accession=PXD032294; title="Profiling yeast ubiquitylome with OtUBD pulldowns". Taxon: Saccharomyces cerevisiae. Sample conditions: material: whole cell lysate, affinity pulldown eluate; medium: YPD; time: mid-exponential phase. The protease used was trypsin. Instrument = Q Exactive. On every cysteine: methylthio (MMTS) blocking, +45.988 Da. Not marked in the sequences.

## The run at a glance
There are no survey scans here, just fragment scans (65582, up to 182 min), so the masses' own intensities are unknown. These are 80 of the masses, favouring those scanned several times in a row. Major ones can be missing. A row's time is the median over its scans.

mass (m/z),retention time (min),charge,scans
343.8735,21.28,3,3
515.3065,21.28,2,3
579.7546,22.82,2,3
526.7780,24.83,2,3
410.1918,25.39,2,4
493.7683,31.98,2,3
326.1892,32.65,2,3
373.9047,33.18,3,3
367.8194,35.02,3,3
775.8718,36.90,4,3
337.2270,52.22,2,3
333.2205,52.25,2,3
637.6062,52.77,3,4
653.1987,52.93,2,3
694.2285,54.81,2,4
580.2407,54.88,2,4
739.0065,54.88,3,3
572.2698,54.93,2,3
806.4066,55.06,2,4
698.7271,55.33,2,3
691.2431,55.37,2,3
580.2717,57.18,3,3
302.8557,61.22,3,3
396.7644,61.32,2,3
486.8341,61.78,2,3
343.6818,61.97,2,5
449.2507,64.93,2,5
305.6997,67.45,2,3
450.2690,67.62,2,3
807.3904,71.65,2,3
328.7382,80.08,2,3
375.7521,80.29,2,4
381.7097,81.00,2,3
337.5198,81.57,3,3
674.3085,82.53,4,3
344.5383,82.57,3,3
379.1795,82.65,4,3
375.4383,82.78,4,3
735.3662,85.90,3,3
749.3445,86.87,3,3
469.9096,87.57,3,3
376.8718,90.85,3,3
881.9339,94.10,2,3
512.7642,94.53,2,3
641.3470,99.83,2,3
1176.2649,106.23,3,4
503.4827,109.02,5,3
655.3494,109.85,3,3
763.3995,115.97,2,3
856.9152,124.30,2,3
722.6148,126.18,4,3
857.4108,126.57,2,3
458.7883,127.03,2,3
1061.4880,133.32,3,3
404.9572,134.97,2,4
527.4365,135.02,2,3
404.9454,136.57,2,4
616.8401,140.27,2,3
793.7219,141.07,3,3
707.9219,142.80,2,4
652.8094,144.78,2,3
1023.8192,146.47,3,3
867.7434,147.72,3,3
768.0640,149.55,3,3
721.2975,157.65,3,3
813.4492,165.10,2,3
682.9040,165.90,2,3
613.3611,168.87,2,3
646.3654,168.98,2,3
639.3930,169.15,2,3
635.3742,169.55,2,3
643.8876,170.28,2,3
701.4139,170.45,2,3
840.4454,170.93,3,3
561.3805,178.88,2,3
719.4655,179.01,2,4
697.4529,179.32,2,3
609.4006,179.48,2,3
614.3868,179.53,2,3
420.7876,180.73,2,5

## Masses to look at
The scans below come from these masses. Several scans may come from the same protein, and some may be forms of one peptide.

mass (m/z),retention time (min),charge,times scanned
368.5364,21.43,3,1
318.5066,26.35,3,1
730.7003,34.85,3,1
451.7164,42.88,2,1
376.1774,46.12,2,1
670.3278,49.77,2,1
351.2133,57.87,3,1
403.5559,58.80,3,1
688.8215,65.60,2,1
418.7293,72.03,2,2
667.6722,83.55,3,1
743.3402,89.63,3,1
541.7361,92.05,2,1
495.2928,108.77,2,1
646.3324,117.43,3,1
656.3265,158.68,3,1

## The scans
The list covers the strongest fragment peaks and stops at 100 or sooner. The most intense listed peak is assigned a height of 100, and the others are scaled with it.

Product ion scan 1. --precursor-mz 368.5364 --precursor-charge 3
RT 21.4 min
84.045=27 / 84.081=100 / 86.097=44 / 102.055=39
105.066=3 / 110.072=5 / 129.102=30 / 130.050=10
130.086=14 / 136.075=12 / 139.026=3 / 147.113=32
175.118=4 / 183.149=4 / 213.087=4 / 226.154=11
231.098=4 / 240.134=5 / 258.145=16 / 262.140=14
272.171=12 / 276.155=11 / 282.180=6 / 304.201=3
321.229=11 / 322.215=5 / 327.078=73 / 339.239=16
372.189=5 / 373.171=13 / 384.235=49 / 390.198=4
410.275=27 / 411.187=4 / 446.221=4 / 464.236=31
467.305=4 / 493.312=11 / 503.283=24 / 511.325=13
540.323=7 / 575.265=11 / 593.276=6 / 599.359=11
Ions assigned:
| m/z | ion |
|---|---|
| 147.113 | y1 |
| 276.155 | y2 |
| 464.236 | y4 |
| 593.276 | y5 |
| 226.154 | b2 |
| 339.239 | b3 |
| 410.275 | b4 |
| 511.325 | b5 |
| 129.102 | y1-H2O |
| 130.086 | y1-NH3 |
| 258.145 | y2-H2O |
| 446.221 | y4-H2O |
| 575.265 | y5-H2O |
| 105.066 | b2-NH3(2+) |
| 321.229 | b3-H2O |
| 322.215 | b3-NH3 |
| 493.312 | b5-H2O |
| 282.180 | int(PLA) |
| 84.045 | immonium E-H2O |
| 84.081 | immonium K-NH3 |
| 86.097 | immonium L/I |
| 102.055 | immonium E |
Interpretation: KPLATESTEK
Confidence: 99%
From: Increased sodium tolerance protein 2 (IST2, P38250)

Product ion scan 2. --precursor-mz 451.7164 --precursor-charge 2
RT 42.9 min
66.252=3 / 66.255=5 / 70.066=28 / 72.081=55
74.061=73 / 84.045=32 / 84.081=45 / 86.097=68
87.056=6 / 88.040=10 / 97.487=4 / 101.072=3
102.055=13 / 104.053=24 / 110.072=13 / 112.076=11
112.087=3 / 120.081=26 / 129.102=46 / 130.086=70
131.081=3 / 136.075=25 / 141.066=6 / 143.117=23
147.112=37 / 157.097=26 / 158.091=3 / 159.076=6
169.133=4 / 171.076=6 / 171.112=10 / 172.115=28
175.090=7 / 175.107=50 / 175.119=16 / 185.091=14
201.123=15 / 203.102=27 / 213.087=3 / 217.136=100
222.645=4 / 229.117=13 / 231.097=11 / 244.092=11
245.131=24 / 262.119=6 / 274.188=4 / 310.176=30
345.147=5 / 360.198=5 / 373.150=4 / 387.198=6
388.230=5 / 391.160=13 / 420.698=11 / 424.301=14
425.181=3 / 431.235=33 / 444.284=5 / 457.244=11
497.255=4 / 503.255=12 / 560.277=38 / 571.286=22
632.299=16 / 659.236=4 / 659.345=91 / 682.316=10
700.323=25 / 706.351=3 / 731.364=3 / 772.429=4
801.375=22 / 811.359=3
Ions assigned:
| m/z | ion |
|---|---|
| 147.112 | y1 |
| 310.176 | y2 |
| 457.244 | y3 |
| 571.286 | y4 |
| 700.323 | y5 |
| 801.375 | y6 |
| 203.102 | b2 |
| 129.102 | y1-H2O |
| 130.086 | y1-NH3 |
| 682.316 | y5-H2O |
| 185.091 | b2-H2O |
| 74.061 | a1 |
| 175.107 | a2 |
| 373.150 | int(ENF-H2O) |
| 391.160 | int(ENF) |
| 425.181 | int(NFY) |
| 84.045 | immonium E-H2O |
| 84.081 | immonium K-NH3 |
| 87.056 | immonium N |
| 102.055 | immonium E |
| 120.081 | immonium F |
| 136.075 | immonium Y |
Interpretation: TTENFYK
Confidence: 99%
From: Peptidyl-prolyl cis-trans isomerase CYP7 (CPR7, P47103)

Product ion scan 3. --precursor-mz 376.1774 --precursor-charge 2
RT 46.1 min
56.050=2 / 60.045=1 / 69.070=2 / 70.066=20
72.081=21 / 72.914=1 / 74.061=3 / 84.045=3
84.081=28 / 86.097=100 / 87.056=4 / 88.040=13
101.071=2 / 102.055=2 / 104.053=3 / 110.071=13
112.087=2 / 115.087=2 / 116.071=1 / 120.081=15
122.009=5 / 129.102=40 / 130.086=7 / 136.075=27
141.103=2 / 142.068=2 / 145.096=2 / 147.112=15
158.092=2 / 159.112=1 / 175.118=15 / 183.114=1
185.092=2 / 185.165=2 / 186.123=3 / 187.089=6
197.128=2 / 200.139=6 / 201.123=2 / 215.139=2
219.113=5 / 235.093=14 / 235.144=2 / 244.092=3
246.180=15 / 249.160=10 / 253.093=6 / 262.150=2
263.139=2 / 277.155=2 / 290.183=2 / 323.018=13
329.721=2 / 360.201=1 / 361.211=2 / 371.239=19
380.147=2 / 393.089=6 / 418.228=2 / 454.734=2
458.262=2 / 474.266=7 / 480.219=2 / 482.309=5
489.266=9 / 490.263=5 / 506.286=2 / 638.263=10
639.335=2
Ions assigned:
| m/z | ion |
|---|---|
| 147.112 | y1 |
| 246.180 | y2 |
| 361.211 | y3 |
| 418.228 | y4 |
| 489.266 | y5 |
| 638.263 | y6 |
| 129.102 | y1-H2O |
| 130.086 | y1-NH3 |
| 235.093 | a2 |
| 244.092 | int(AGD) |
| 393.089 | int(CAGD) |
| 72.081 | immonium V |
| 84.081 | immonium K-NH3 |
| 86.097 | immonium L/I |
| 88.040 | immonium D |
Interpretation: LCAGDVK
Confidence: 99%
From: Peptidyl-prolyl cis-trans isomerase CYP7 (CPR7, P47103)

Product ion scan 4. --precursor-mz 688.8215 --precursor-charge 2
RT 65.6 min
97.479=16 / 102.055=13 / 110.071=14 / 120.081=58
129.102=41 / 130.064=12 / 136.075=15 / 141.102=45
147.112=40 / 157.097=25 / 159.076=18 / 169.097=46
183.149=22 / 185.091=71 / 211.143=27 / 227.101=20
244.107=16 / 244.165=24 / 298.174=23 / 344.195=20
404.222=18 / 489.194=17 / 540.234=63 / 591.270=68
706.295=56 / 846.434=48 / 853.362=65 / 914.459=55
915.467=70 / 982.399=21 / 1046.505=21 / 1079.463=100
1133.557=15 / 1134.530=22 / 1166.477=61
Ions assigned:
| m/z | ion |
|---|---|
| 147.112 | y1 |
| 591.270 | y5 |
| 706.295 | y6 |
| 853.362 | y7 |
| 982.399 | y8 |
| 1079.463 | y9 |
| 540.234 | y9(2+) |
| 1166.477 | y10 |
| 211.143 | b2 |
| 298.174 | b3 |
| 129.102 | y1-H2O |
| 183.149 | a2 |
| 157.097 | int(PS-CO) |
| 185.091 | int(PS) |
| 227.101 | int(PE) |
| 489.194 | int(PEFN(+0.98)) |
| 102.055 | immonium E |
| 120.081 | immonium F |
Interpretation: IPSPEFN(+0.98)SNNEK
Confidence: 95%
From: Increased sodium tolerance protein 2 (IST2, P38250)

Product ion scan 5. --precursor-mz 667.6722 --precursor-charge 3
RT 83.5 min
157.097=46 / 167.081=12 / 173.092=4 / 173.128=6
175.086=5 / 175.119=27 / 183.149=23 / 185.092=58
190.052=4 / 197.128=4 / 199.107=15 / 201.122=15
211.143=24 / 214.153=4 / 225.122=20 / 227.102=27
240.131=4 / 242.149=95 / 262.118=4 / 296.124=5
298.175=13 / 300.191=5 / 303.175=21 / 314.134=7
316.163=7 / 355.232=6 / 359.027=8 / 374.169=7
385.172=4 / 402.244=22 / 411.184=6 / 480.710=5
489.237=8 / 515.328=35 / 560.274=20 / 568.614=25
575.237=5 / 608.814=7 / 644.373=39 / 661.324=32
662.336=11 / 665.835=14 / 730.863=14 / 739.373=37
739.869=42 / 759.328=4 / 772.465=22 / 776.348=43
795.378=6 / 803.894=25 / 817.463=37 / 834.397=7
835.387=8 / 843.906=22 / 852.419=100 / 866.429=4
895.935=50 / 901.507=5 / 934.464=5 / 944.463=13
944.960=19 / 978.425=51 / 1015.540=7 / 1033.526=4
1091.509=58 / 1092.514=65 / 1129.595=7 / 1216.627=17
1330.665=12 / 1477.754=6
Relative to scan 4, this peptide measures about 624.37 Da heavier. The peaks in common include scan 4's b2 and b3. Moved by the same mass, divided by the ion's charge: scan 4's y6 to 1330.665 (y11 here), y7 to 1477.754 (y12 here), y9(2+) to 852.419 (y14(2+) here).
Ions assigned:
| m/z | ion |
|---|---|
| 175.119 | y1 |
| 303.175 | y2 |
| 402.244 | y3 |
| 515.328 | y4 |
| 644.373 | y5 |
| 772.465 | y6 |
| 901.507 | y7 |
| 1015.540 | y8 |
| 1129.595 | y9 |
| 1216.627 | y10 |
| 608.814 | y10(2+) |
| 1330.665 | y11 |
| 665.835 | y11(2+) |
| 1477.754 | y12 |
| 739.373 | y12(2+) |
| 803.894 | y13(2+) |
| 852.419 | y14(2+) |
| 568.614 | y14(3+) |
| 895.935 | y15(2+) |
| 944.463 | y16(2+) |
| 211.143 | b2 |
| 298.175 | b3 |
| 730.863 | y12-NH3(2+) |
| 795.378 | y13-NH3(2+) |
| 843.906 | y14-NH3(2+) |
| 183.149 | a2 |
| 157.097 | int(PS-CO) |
| 167.081 | int(PS-H2O) |
| 185.092 | int(PS) |
| 199.107 | int(PE-CO) |
| 227.102 | int(PE) |
| 262.118 | int(FN) |
| 296.124 | int(SPE-H2O) |
| 314.134 | int(SPE) |
| 374.169 | int(PEF) |
| 411.184 | int(PSPE) |
| 739.869 | y12(2+) isotope |
| 944.960 | y16(2+) isotope |
Interpretation: IPSPEFNSNNEKELVQR
Confidence: 99%
From: Increased sodium tolerance protein 2 (IST2, P38250)

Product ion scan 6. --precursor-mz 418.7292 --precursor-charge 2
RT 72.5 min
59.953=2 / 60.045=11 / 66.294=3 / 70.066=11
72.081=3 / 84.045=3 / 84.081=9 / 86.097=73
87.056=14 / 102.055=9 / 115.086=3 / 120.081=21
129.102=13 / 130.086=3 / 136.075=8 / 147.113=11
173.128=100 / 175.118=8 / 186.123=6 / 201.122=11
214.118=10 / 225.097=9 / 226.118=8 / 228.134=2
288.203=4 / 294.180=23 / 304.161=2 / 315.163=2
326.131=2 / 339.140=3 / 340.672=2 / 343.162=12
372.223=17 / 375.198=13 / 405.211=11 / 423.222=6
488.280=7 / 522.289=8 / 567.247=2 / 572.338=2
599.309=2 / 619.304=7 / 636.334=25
Ions assigned:
| m/z | ion |
|---|---|
| 147.113 | y1 |
| 294.180 | y2 |
| 423.222 | y3 |
| 522.289 | y4 |
| 636.334 | y5 |
| 201.122 | b2 |
| 315.163 | b3 |
| 129.102 | y1-H2O |
| 130.086 | y1-NH3 |
| 405.211 | y3-H2O |
| 619.304 | y5-NH3 |
| 60.045 | a1 |
| 173.128 | a2 |
| 186.123 | int(NV-CO) |
| 214.118 | int(NV) |
| 228.134 | int(LN) |
| 343.162 | int(NVE) |
| 72.081 | immonium V |
| 84.045 | immonium E-H2O |
| 84.081 | immonium K-NH3 |
| 86.097 | immonium L/I |
| 87.056 | immonium N |
| 102.055 | immonium E |
| 120.081 | immonium F |
Interpretation: SLNVEFK
Confidence: 99%
From: Increased sodium tolerance protein 2 (IST2, P38250)

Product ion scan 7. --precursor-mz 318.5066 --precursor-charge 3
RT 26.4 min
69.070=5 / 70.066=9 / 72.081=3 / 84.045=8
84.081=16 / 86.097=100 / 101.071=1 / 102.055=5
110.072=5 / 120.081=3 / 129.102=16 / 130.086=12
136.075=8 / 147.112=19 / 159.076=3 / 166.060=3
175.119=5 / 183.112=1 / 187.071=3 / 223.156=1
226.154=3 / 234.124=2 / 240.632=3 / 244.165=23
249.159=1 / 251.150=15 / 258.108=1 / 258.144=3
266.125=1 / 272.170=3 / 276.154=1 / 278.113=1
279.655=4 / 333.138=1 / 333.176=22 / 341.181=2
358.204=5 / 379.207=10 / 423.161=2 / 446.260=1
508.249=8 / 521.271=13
Ions assigned:
| m/z | ion |
|---|---|
| 147.112 | y1 |
| 276.154 | y2 |
| 333.176 | y3 |
| 446.260 | y4 |
| 251.150 | b2 |
| 379.207 | b3 |
| 508.249 | b4 |
| 129.102 | y1-H2O |
| 130.086 | y1-NH3 |
| 258.144 | y2-H2O |
| 223.156 | a2 |
| 159.076 | int(GE-CO) |
| 187.071 | int(GE) |
| 258.108 | int(QE) |
| 266.125 | int(HQ) |
| 84.045 | immonium E-H2O |
| 84.081 | immonium K-NH3 |
| 86.097 | immonium L/I |
| 101.071 | immonium Q |
| 102.055 | immonium E |
| 110.072 | immonium H |
Interpretation: LHQELGEK
Confidence: 99%
From: Increased sodium tolerance protein 2 (IST2, P38250)

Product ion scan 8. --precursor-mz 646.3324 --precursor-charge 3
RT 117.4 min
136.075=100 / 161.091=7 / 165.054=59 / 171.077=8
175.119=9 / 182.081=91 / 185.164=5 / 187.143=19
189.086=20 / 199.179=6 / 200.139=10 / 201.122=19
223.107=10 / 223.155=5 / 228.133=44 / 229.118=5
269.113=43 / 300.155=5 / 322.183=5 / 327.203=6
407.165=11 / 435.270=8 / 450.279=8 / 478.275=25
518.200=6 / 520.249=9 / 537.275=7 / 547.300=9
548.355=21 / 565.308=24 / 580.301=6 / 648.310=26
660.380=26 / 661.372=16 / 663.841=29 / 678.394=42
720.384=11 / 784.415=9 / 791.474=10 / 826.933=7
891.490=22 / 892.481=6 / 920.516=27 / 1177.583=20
Ions assigned:
| m/z | ion |
|---|---|
| 182.081 | y1 |
| 269.113 | y2 |
| 228.133 | b2 |
| 478.275 | b4 |
| 565.308 | b5 |
| 678.394 | b6 |
| 791.474 | b7 |
| 920.516 | b8 |
| 663.841 | b12(2+) |
| 720.384 | b13(2+) |
| 784.415 | b14(2+) |
| 547.300 | b5-H2O |
| 660.380 | b6-H2O |
| 661.372 | b6-NH3 |
| 200.139 | a2 |
| 450.279 | a4 |
| 161.091 | int(TS-CO) |
| 171.077 | int(TS-H2O) |
| 189.086 | int(TS) |
| 201.122 | int(SI) |
| 229.118 | int(DL) |
| 407.165 | int(PGHD) |
| 520.249 | int(PGHDL) |
| 648.310 | int(PGHDLQ) |
| 136.075 | immonium Y |
Interpretation: LNIHSIIEPGHDLQTSY
Confidence: 99%
From: Increased sodium tolerance protein 2 (IST2, P38250)

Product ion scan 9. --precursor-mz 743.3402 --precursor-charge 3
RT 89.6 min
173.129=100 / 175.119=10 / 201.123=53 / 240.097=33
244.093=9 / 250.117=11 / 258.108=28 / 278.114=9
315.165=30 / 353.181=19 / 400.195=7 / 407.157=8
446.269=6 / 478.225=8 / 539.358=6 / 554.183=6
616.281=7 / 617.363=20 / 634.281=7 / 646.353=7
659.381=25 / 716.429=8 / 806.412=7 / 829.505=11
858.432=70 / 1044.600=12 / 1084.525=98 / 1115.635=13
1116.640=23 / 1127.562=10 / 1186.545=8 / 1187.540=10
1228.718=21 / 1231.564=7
Ions assigned:
| m/z | ion |
|---|---|
| 175.119 | y1 |
| 646.353 | y5 |
| 858.432 | y7 |
| 1084.525 | y9 |
| 1231.564 | y10 |
| 616.281 | y10(2+) |
| 201.123 | b2 |
| 315.165 | b3 |
| 478.225 | b4 |
| 173.129 | a2 |
| 244.093 | int(NE) |
| 250.117 | int(NY-CO) |
| 278.114 | int(NY) |
| 407.157 | int(NEY) |
Interpretation: SLNYINEYM(+15.99)PEPDVDKER
Confidence: 90%
From: Peptidyl-prolyl cis-trans isomerase CYP7 (CPR7, P47103)

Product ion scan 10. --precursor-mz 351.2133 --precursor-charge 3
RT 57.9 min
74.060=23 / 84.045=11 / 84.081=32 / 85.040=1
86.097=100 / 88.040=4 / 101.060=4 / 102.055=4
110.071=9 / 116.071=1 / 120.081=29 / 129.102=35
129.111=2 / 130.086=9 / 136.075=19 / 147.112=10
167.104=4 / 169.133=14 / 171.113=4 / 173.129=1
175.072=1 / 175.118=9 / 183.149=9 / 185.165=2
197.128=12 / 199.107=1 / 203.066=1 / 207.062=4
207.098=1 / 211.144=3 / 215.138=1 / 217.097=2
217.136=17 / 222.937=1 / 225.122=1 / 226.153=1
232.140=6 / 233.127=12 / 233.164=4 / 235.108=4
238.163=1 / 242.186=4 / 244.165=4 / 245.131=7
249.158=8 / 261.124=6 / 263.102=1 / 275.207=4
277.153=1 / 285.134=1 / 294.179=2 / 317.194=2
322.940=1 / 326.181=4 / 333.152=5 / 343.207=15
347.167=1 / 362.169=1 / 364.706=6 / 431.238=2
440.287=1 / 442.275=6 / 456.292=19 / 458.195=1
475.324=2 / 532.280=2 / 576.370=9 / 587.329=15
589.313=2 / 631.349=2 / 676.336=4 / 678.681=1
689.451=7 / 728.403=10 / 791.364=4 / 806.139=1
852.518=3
Ions assigned:
| m/z | ion |
|---|---|
| 147.112 | y1 |
| 74.060 | y1(2+) |
| 275.207 | y2 |
| 475.324 | y4 |
| 238.163 | y4(2+) |
| 576.370 | y5 |
| 689.451 | y6 |
| 852.518 | y7 |
| 317.194 | y8(3+) |
| 199.107 | b2 |
| 362.169 | b3 |
| 129.102 | y1-H2O |
| 130.086 | y1-NH3 |
| 171.113 | a2 |
| 84.081 | immonium K-NH3 |
| 86.097 | immonium L/I |
| 136.075 | immonium Y |
Interpretation: TPYLTSLKK as its M+1 isotope
Confidence: 99%
From: SWI/SNF chromatin-remodeling complex subunit SWI1 (SWI1, P09547)

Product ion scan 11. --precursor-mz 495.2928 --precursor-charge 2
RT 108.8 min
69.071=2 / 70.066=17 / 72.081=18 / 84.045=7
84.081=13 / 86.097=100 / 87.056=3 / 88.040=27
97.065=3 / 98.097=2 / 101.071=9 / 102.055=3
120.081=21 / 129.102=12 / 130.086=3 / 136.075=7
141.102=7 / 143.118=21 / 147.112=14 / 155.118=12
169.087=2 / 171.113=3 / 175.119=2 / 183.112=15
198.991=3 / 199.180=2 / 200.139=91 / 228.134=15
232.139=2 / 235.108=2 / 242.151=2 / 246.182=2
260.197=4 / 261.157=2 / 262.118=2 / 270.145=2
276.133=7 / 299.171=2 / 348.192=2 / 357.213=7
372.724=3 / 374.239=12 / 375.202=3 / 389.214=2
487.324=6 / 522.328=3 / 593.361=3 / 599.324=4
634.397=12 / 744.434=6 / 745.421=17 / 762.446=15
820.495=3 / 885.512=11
Ions assigned:
| m/z | ion |
|---|---|
| 147.112 | y1 |
| 260.197 | y2 |
| 374.239 | y3 |
| 487.324 | y4 |
| 634.397 | y5 |
| 762.446 | y6 |
| 228.134 | b2 |
| 129.102 | y1-H2O |
| 130.086 | y1-NH3 |
| 357.213 | y3-NH3 |
| 745.421 | y6-NH3 |
| 599.324 | b5-NH3 |
| 87.056 | a1 |
| 200.139 | a2 |
| 242.151 | int(IQ) |
| 261.157 | int(FI) |
| 276.133 | int(QF) |
| 375.202 | int(FIN) |
| 84.045 | immonium Q-NH3 |
| 84.081 | immonium K-NH3 |
| 86.097 | immonium L/I |
| 101.071 | immonium Q |
| 120.081 | immonium F |
Interpretation: NIQFINLK
Confidence: 99%
From: Peptidyl-prolyl cis-trans isomerase CYP7 (CPR7, P47103)

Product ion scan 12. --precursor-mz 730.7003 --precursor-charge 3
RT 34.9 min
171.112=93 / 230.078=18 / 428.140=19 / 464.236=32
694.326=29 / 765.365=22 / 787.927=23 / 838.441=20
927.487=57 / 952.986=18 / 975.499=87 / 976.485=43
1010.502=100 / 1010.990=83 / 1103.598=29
Ions assigned:
| m/z | ion |
|---|---|
| 464.236 | y4 |
| 694.326 | y6 |
| 765.365 | y7 |
| 975.499 | y9 |
| 1103.598 | y10 |
| 787.927 | y16(2+) |
| 838.441 | y17(2+) |
| 952.986 | y19(2+) |
| 1010.502 | y20(2+) |
| 171.112 | b2 |
| 230.078 | int(DN) |
Interpretation: AVDNDTAGSAGKKPLATESTEK
Confidence: 90%
From: Increased sodium tolerance protein 2 (IST2, P38250)

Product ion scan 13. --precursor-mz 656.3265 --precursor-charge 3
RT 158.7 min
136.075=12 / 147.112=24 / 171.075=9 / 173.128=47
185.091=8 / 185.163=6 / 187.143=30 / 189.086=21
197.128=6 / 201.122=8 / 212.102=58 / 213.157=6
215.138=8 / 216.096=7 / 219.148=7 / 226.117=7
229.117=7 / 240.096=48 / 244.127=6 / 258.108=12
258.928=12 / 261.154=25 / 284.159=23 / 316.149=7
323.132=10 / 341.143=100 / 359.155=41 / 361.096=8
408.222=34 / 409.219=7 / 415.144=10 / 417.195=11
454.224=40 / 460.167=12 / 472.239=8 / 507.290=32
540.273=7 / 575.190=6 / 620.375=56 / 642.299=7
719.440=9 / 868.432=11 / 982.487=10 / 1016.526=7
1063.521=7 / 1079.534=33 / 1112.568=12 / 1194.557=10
Ions assigned:
| m/z | ion |
|---|---|
| 147.112 | y1 |
| 261.154 | y2 |
| 408.222 | y3 |
| 507.290 | y4 |
| 620.375 | y5 |
| 719.440 | y6 |
| 868.432 | y7 |
| 982.487 | y8 |
| 1079.534 | y9 |
| 540.273 | y9(2+) |
| 1194.557 | y10 |
| 258.108 | b2 |
| 359.155 | b3 |
| 472.239 | b4 |
| 244.127 | y2-NH3 |
| 240.096 | b2-H2O |
| 341.143 | b3-H2O |
| 454.224 | b4-H2O |
| 171.075 | int(TS-H2O) |
| 173.128 | int(SL-CO) |
| 185.163 | int(VI-CO) |
| 187.143 | int(TI-CO) |
| 189.086 | int(TS) |
| 197.128 | int(TI-H2O) |
| 201.122 | int(SL) |
| 212.102 | int(PN) |
| 213.157 | int(VI) |
| 215.138 | int(TI) |
| 229.117 | int(LD) |
| 316.149 | int(SLD) |
| 361.096 | int(PNC) |
| 417.195 | int(TSLD) |
| 460.167 | int(PNCV) |
Interpretation: (+42.01)-SQTITSLDPNCVIVFNK
Confidence: 99%
From: Increased sodium tolerance protein 2 (IST2, P38250)

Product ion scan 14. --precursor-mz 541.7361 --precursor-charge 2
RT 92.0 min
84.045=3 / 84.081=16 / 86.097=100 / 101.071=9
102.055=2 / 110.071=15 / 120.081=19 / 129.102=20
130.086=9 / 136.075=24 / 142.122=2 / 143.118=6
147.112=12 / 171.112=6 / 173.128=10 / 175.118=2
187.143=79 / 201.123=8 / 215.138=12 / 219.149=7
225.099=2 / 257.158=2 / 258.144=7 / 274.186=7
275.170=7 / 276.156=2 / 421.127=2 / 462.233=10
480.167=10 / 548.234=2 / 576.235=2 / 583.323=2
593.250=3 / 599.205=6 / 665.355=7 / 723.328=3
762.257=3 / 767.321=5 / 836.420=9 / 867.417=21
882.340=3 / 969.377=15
Ions assigned:
| m/z | ion |
|---|---|
| 147.112 | y1 |
| 276.156 | y2 |
| 462.233 | y3 |
| 767.321 | y6 |
| 882.340 | y7 |
| 969.377 | y8 |
| 201.123 | b2 |
| 129.102 | y1-H2O |
| 130.086 | y1-NH3 |
| 258.144 | y2-H2O |
| 173.128 | a2 |
| 84.045 | immonium E-H2O |
| 84.081 | immonium K-NH3 |
| 86.097 | immonium L/I |
| 102.055 | immonium E |
Interpretation: ISDCGVWEK
Confidence: 99%
From: Peptidyl-prolyl cis-trans isomerase CYP7 (CPR7, P47103)

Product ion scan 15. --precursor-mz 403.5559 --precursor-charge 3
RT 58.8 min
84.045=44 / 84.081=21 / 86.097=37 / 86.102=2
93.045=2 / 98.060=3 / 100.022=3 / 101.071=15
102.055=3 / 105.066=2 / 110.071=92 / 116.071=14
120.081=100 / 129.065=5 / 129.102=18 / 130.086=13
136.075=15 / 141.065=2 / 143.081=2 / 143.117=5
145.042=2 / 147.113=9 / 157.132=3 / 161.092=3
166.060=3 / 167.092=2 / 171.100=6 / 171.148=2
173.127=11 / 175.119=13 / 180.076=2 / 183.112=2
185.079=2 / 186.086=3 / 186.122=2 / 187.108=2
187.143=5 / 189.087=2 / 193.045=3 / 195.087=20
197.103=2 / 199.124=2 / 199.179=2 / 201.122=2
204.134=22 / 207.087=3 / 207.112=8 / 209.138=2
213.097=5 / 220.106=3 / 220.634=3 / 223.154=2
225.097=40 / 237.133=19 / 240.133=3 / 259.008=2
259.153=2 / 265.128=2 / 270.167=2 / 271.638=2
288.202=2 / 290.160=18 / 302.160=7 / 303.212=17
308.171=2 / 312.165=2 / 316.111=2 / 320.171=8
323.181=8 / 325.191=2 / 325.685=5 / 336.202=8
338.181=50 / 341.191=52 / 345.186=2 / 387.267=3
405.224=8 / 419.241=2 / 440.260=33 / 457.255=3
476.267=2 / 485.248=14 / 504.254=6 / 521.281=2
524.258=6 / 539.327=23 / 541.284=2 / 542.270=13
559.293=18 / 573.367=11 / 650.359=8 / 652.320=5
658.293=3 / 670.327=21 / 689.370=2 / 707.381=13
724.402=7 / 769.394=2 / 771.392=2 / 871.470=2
Ions assigned:
| m/z | ion |
|---|---|
| 147.113 | y1 |
| 204.134 | y2 |
| 341.191 | y3 |
| 171.100 | y3(2+) |
| 440.260 | y4 |
| 220.634 | y4(2+) |
| 539.327 | y5 |
| 270.167 | y5(2+) |
| 724.402 | y7 |
| 871.470 | y8 |
| 225.097 | b2 |
| 338.181 | b3 |
| 485.248 | b4 |
| 542.270 | b5 |
| 271.638 | b5(2+) |
| 670.327 | b6 |
| 769.394 | b7 |
| 129.102 | y1-H2O |
| 130.086 | y1-NH3 |
| 186.122 | y2-H2O |
| 187.108 | y2-NH3 |
| 323.181 | y3-H2O |
| 650.359 | y6-NH3 |
| 325.685 | y6-NH3(2+) |
| 707.381 | y7-NH3 |
| 207.087 | b2-H2O |
| 320.171 | b3-H2O |
| 524.258 | b5-H2O |
| 652.320 | b6-H2O |
| 197.103 | a2 |
| 457.255 | a4 |
| 167.092 | int(HG-CO) |
| 173.127 | int(SI-CO) |
| 183.112 | int(SI-H2O) |
| 186.086 | int(GQ) |
| 195.087 | int(HG) |
| 201.122 | int(SI) |
| 209.138 | int(VH-CO) |
| 237.133 | int(VH) |
| 336.202 | int(VVH) |
| 84.045 | immonium Q-NH3 |
| 84.081 | immonium K-NH3 |
| 86.097 | immonium L/I |
| 101.071 | immonium Q |
| 110.071 | immonium H |
| 120.081 | immonium F |
Interpretation: HSIFGQVVHGK
Confidence: 99%
From: Peptidyl-prolyl cis-trans isomerase CYP7 (CPR7, P47103)

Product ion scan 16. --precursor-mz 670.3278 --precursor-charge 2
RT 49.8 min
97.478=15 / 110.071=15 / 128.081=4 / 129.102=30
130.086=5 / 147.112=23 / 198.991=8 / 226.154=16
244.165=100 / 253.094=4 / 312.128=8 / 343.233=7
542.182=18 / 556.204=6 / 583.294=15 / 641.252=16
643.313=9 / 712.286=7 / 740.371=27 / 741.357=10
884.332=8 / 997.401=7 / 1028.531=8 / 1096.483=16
Ions assigned:
| m/z | ion |
|---|---|
| 147.112 | y1 |
| 244.165 | y2 |
| 343.233 | y3 |
| 1028.531 | y10 |
| 583.294 | y11(2+) |
| 312.128 | b3 |
| 542.182 | b5 |
| 641.252 | b6 |
| 712.286 | b7 |
| 884.332 | b9 |
| 1096.483 | b11 |
| 129.102 | y1-H2O |
| 130.086 | y1-NH3 |
| 226.154 | y2-H2O |
| 253.094 | int(HD) |
| 110.071 | immonium H |
Interpretation: SSHDDVAN(+0.98)GIVPK
Confidence: 95%
From: Increased sodium tolerance protein 2 (IST2, P38250)

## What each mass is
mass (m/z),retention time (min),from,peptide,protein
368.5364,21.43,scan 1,KPLATESTEK,IST2
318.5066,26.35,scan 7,LHQELGEK,IST2
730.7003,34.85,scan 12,AVDNDTAGSAGKKPLATESTEK,IST2
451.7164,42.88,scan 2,TTENFYK,CPR7
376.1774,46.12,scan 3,LCAGDVK,CPR7
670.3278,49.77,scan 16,SSHDDVAN(+0.98)GIVPK,IST2
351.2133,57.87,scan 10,TPYLTSLKK as its M+1 isotope,SWI1
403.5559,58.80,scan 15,HSIFGQVVHGK,CPR7
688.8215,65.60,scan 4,IPSPEFN(+0.98)SNNEK,IST2
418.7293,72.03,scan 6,SLNVEFK,IST2
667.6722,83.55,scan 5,IPSPEFNSNNEKELVQR,IST2
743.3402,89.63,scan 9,SLNYINEYM(+15.99)PEPDVDKER,CPR7
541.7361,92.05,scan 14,ISDCGVWEK,CPR7
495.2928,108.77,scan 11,NIQFINLK,CPR7
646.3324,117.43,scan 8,LNIHSIIEPGHDLQTSY,IST2
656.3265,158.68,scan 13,(+42.01)-SQTITSLDPNCVIVFNK,IST2

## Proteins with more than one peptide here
- Scans 1, 4, 5, 6, 7, 8, 12, 13 and 16: 9 peptides of Increased sodium tolerance protein 2 (IST2, P38250). These scans cover residues 2-18, 26-32, 34-50, 590-602, 619-635, 643-650 and 696-717 of its 946 residues.
- Scans 2, 3, 9, 11, 14 and 15: 6 peptides of Peptidyl-prolyl cis-trans isomerase CYP7 (CPR7, P47103). These scans cover residues 33-46, 158-168, 191-199 and 266-291 of its 393 residues.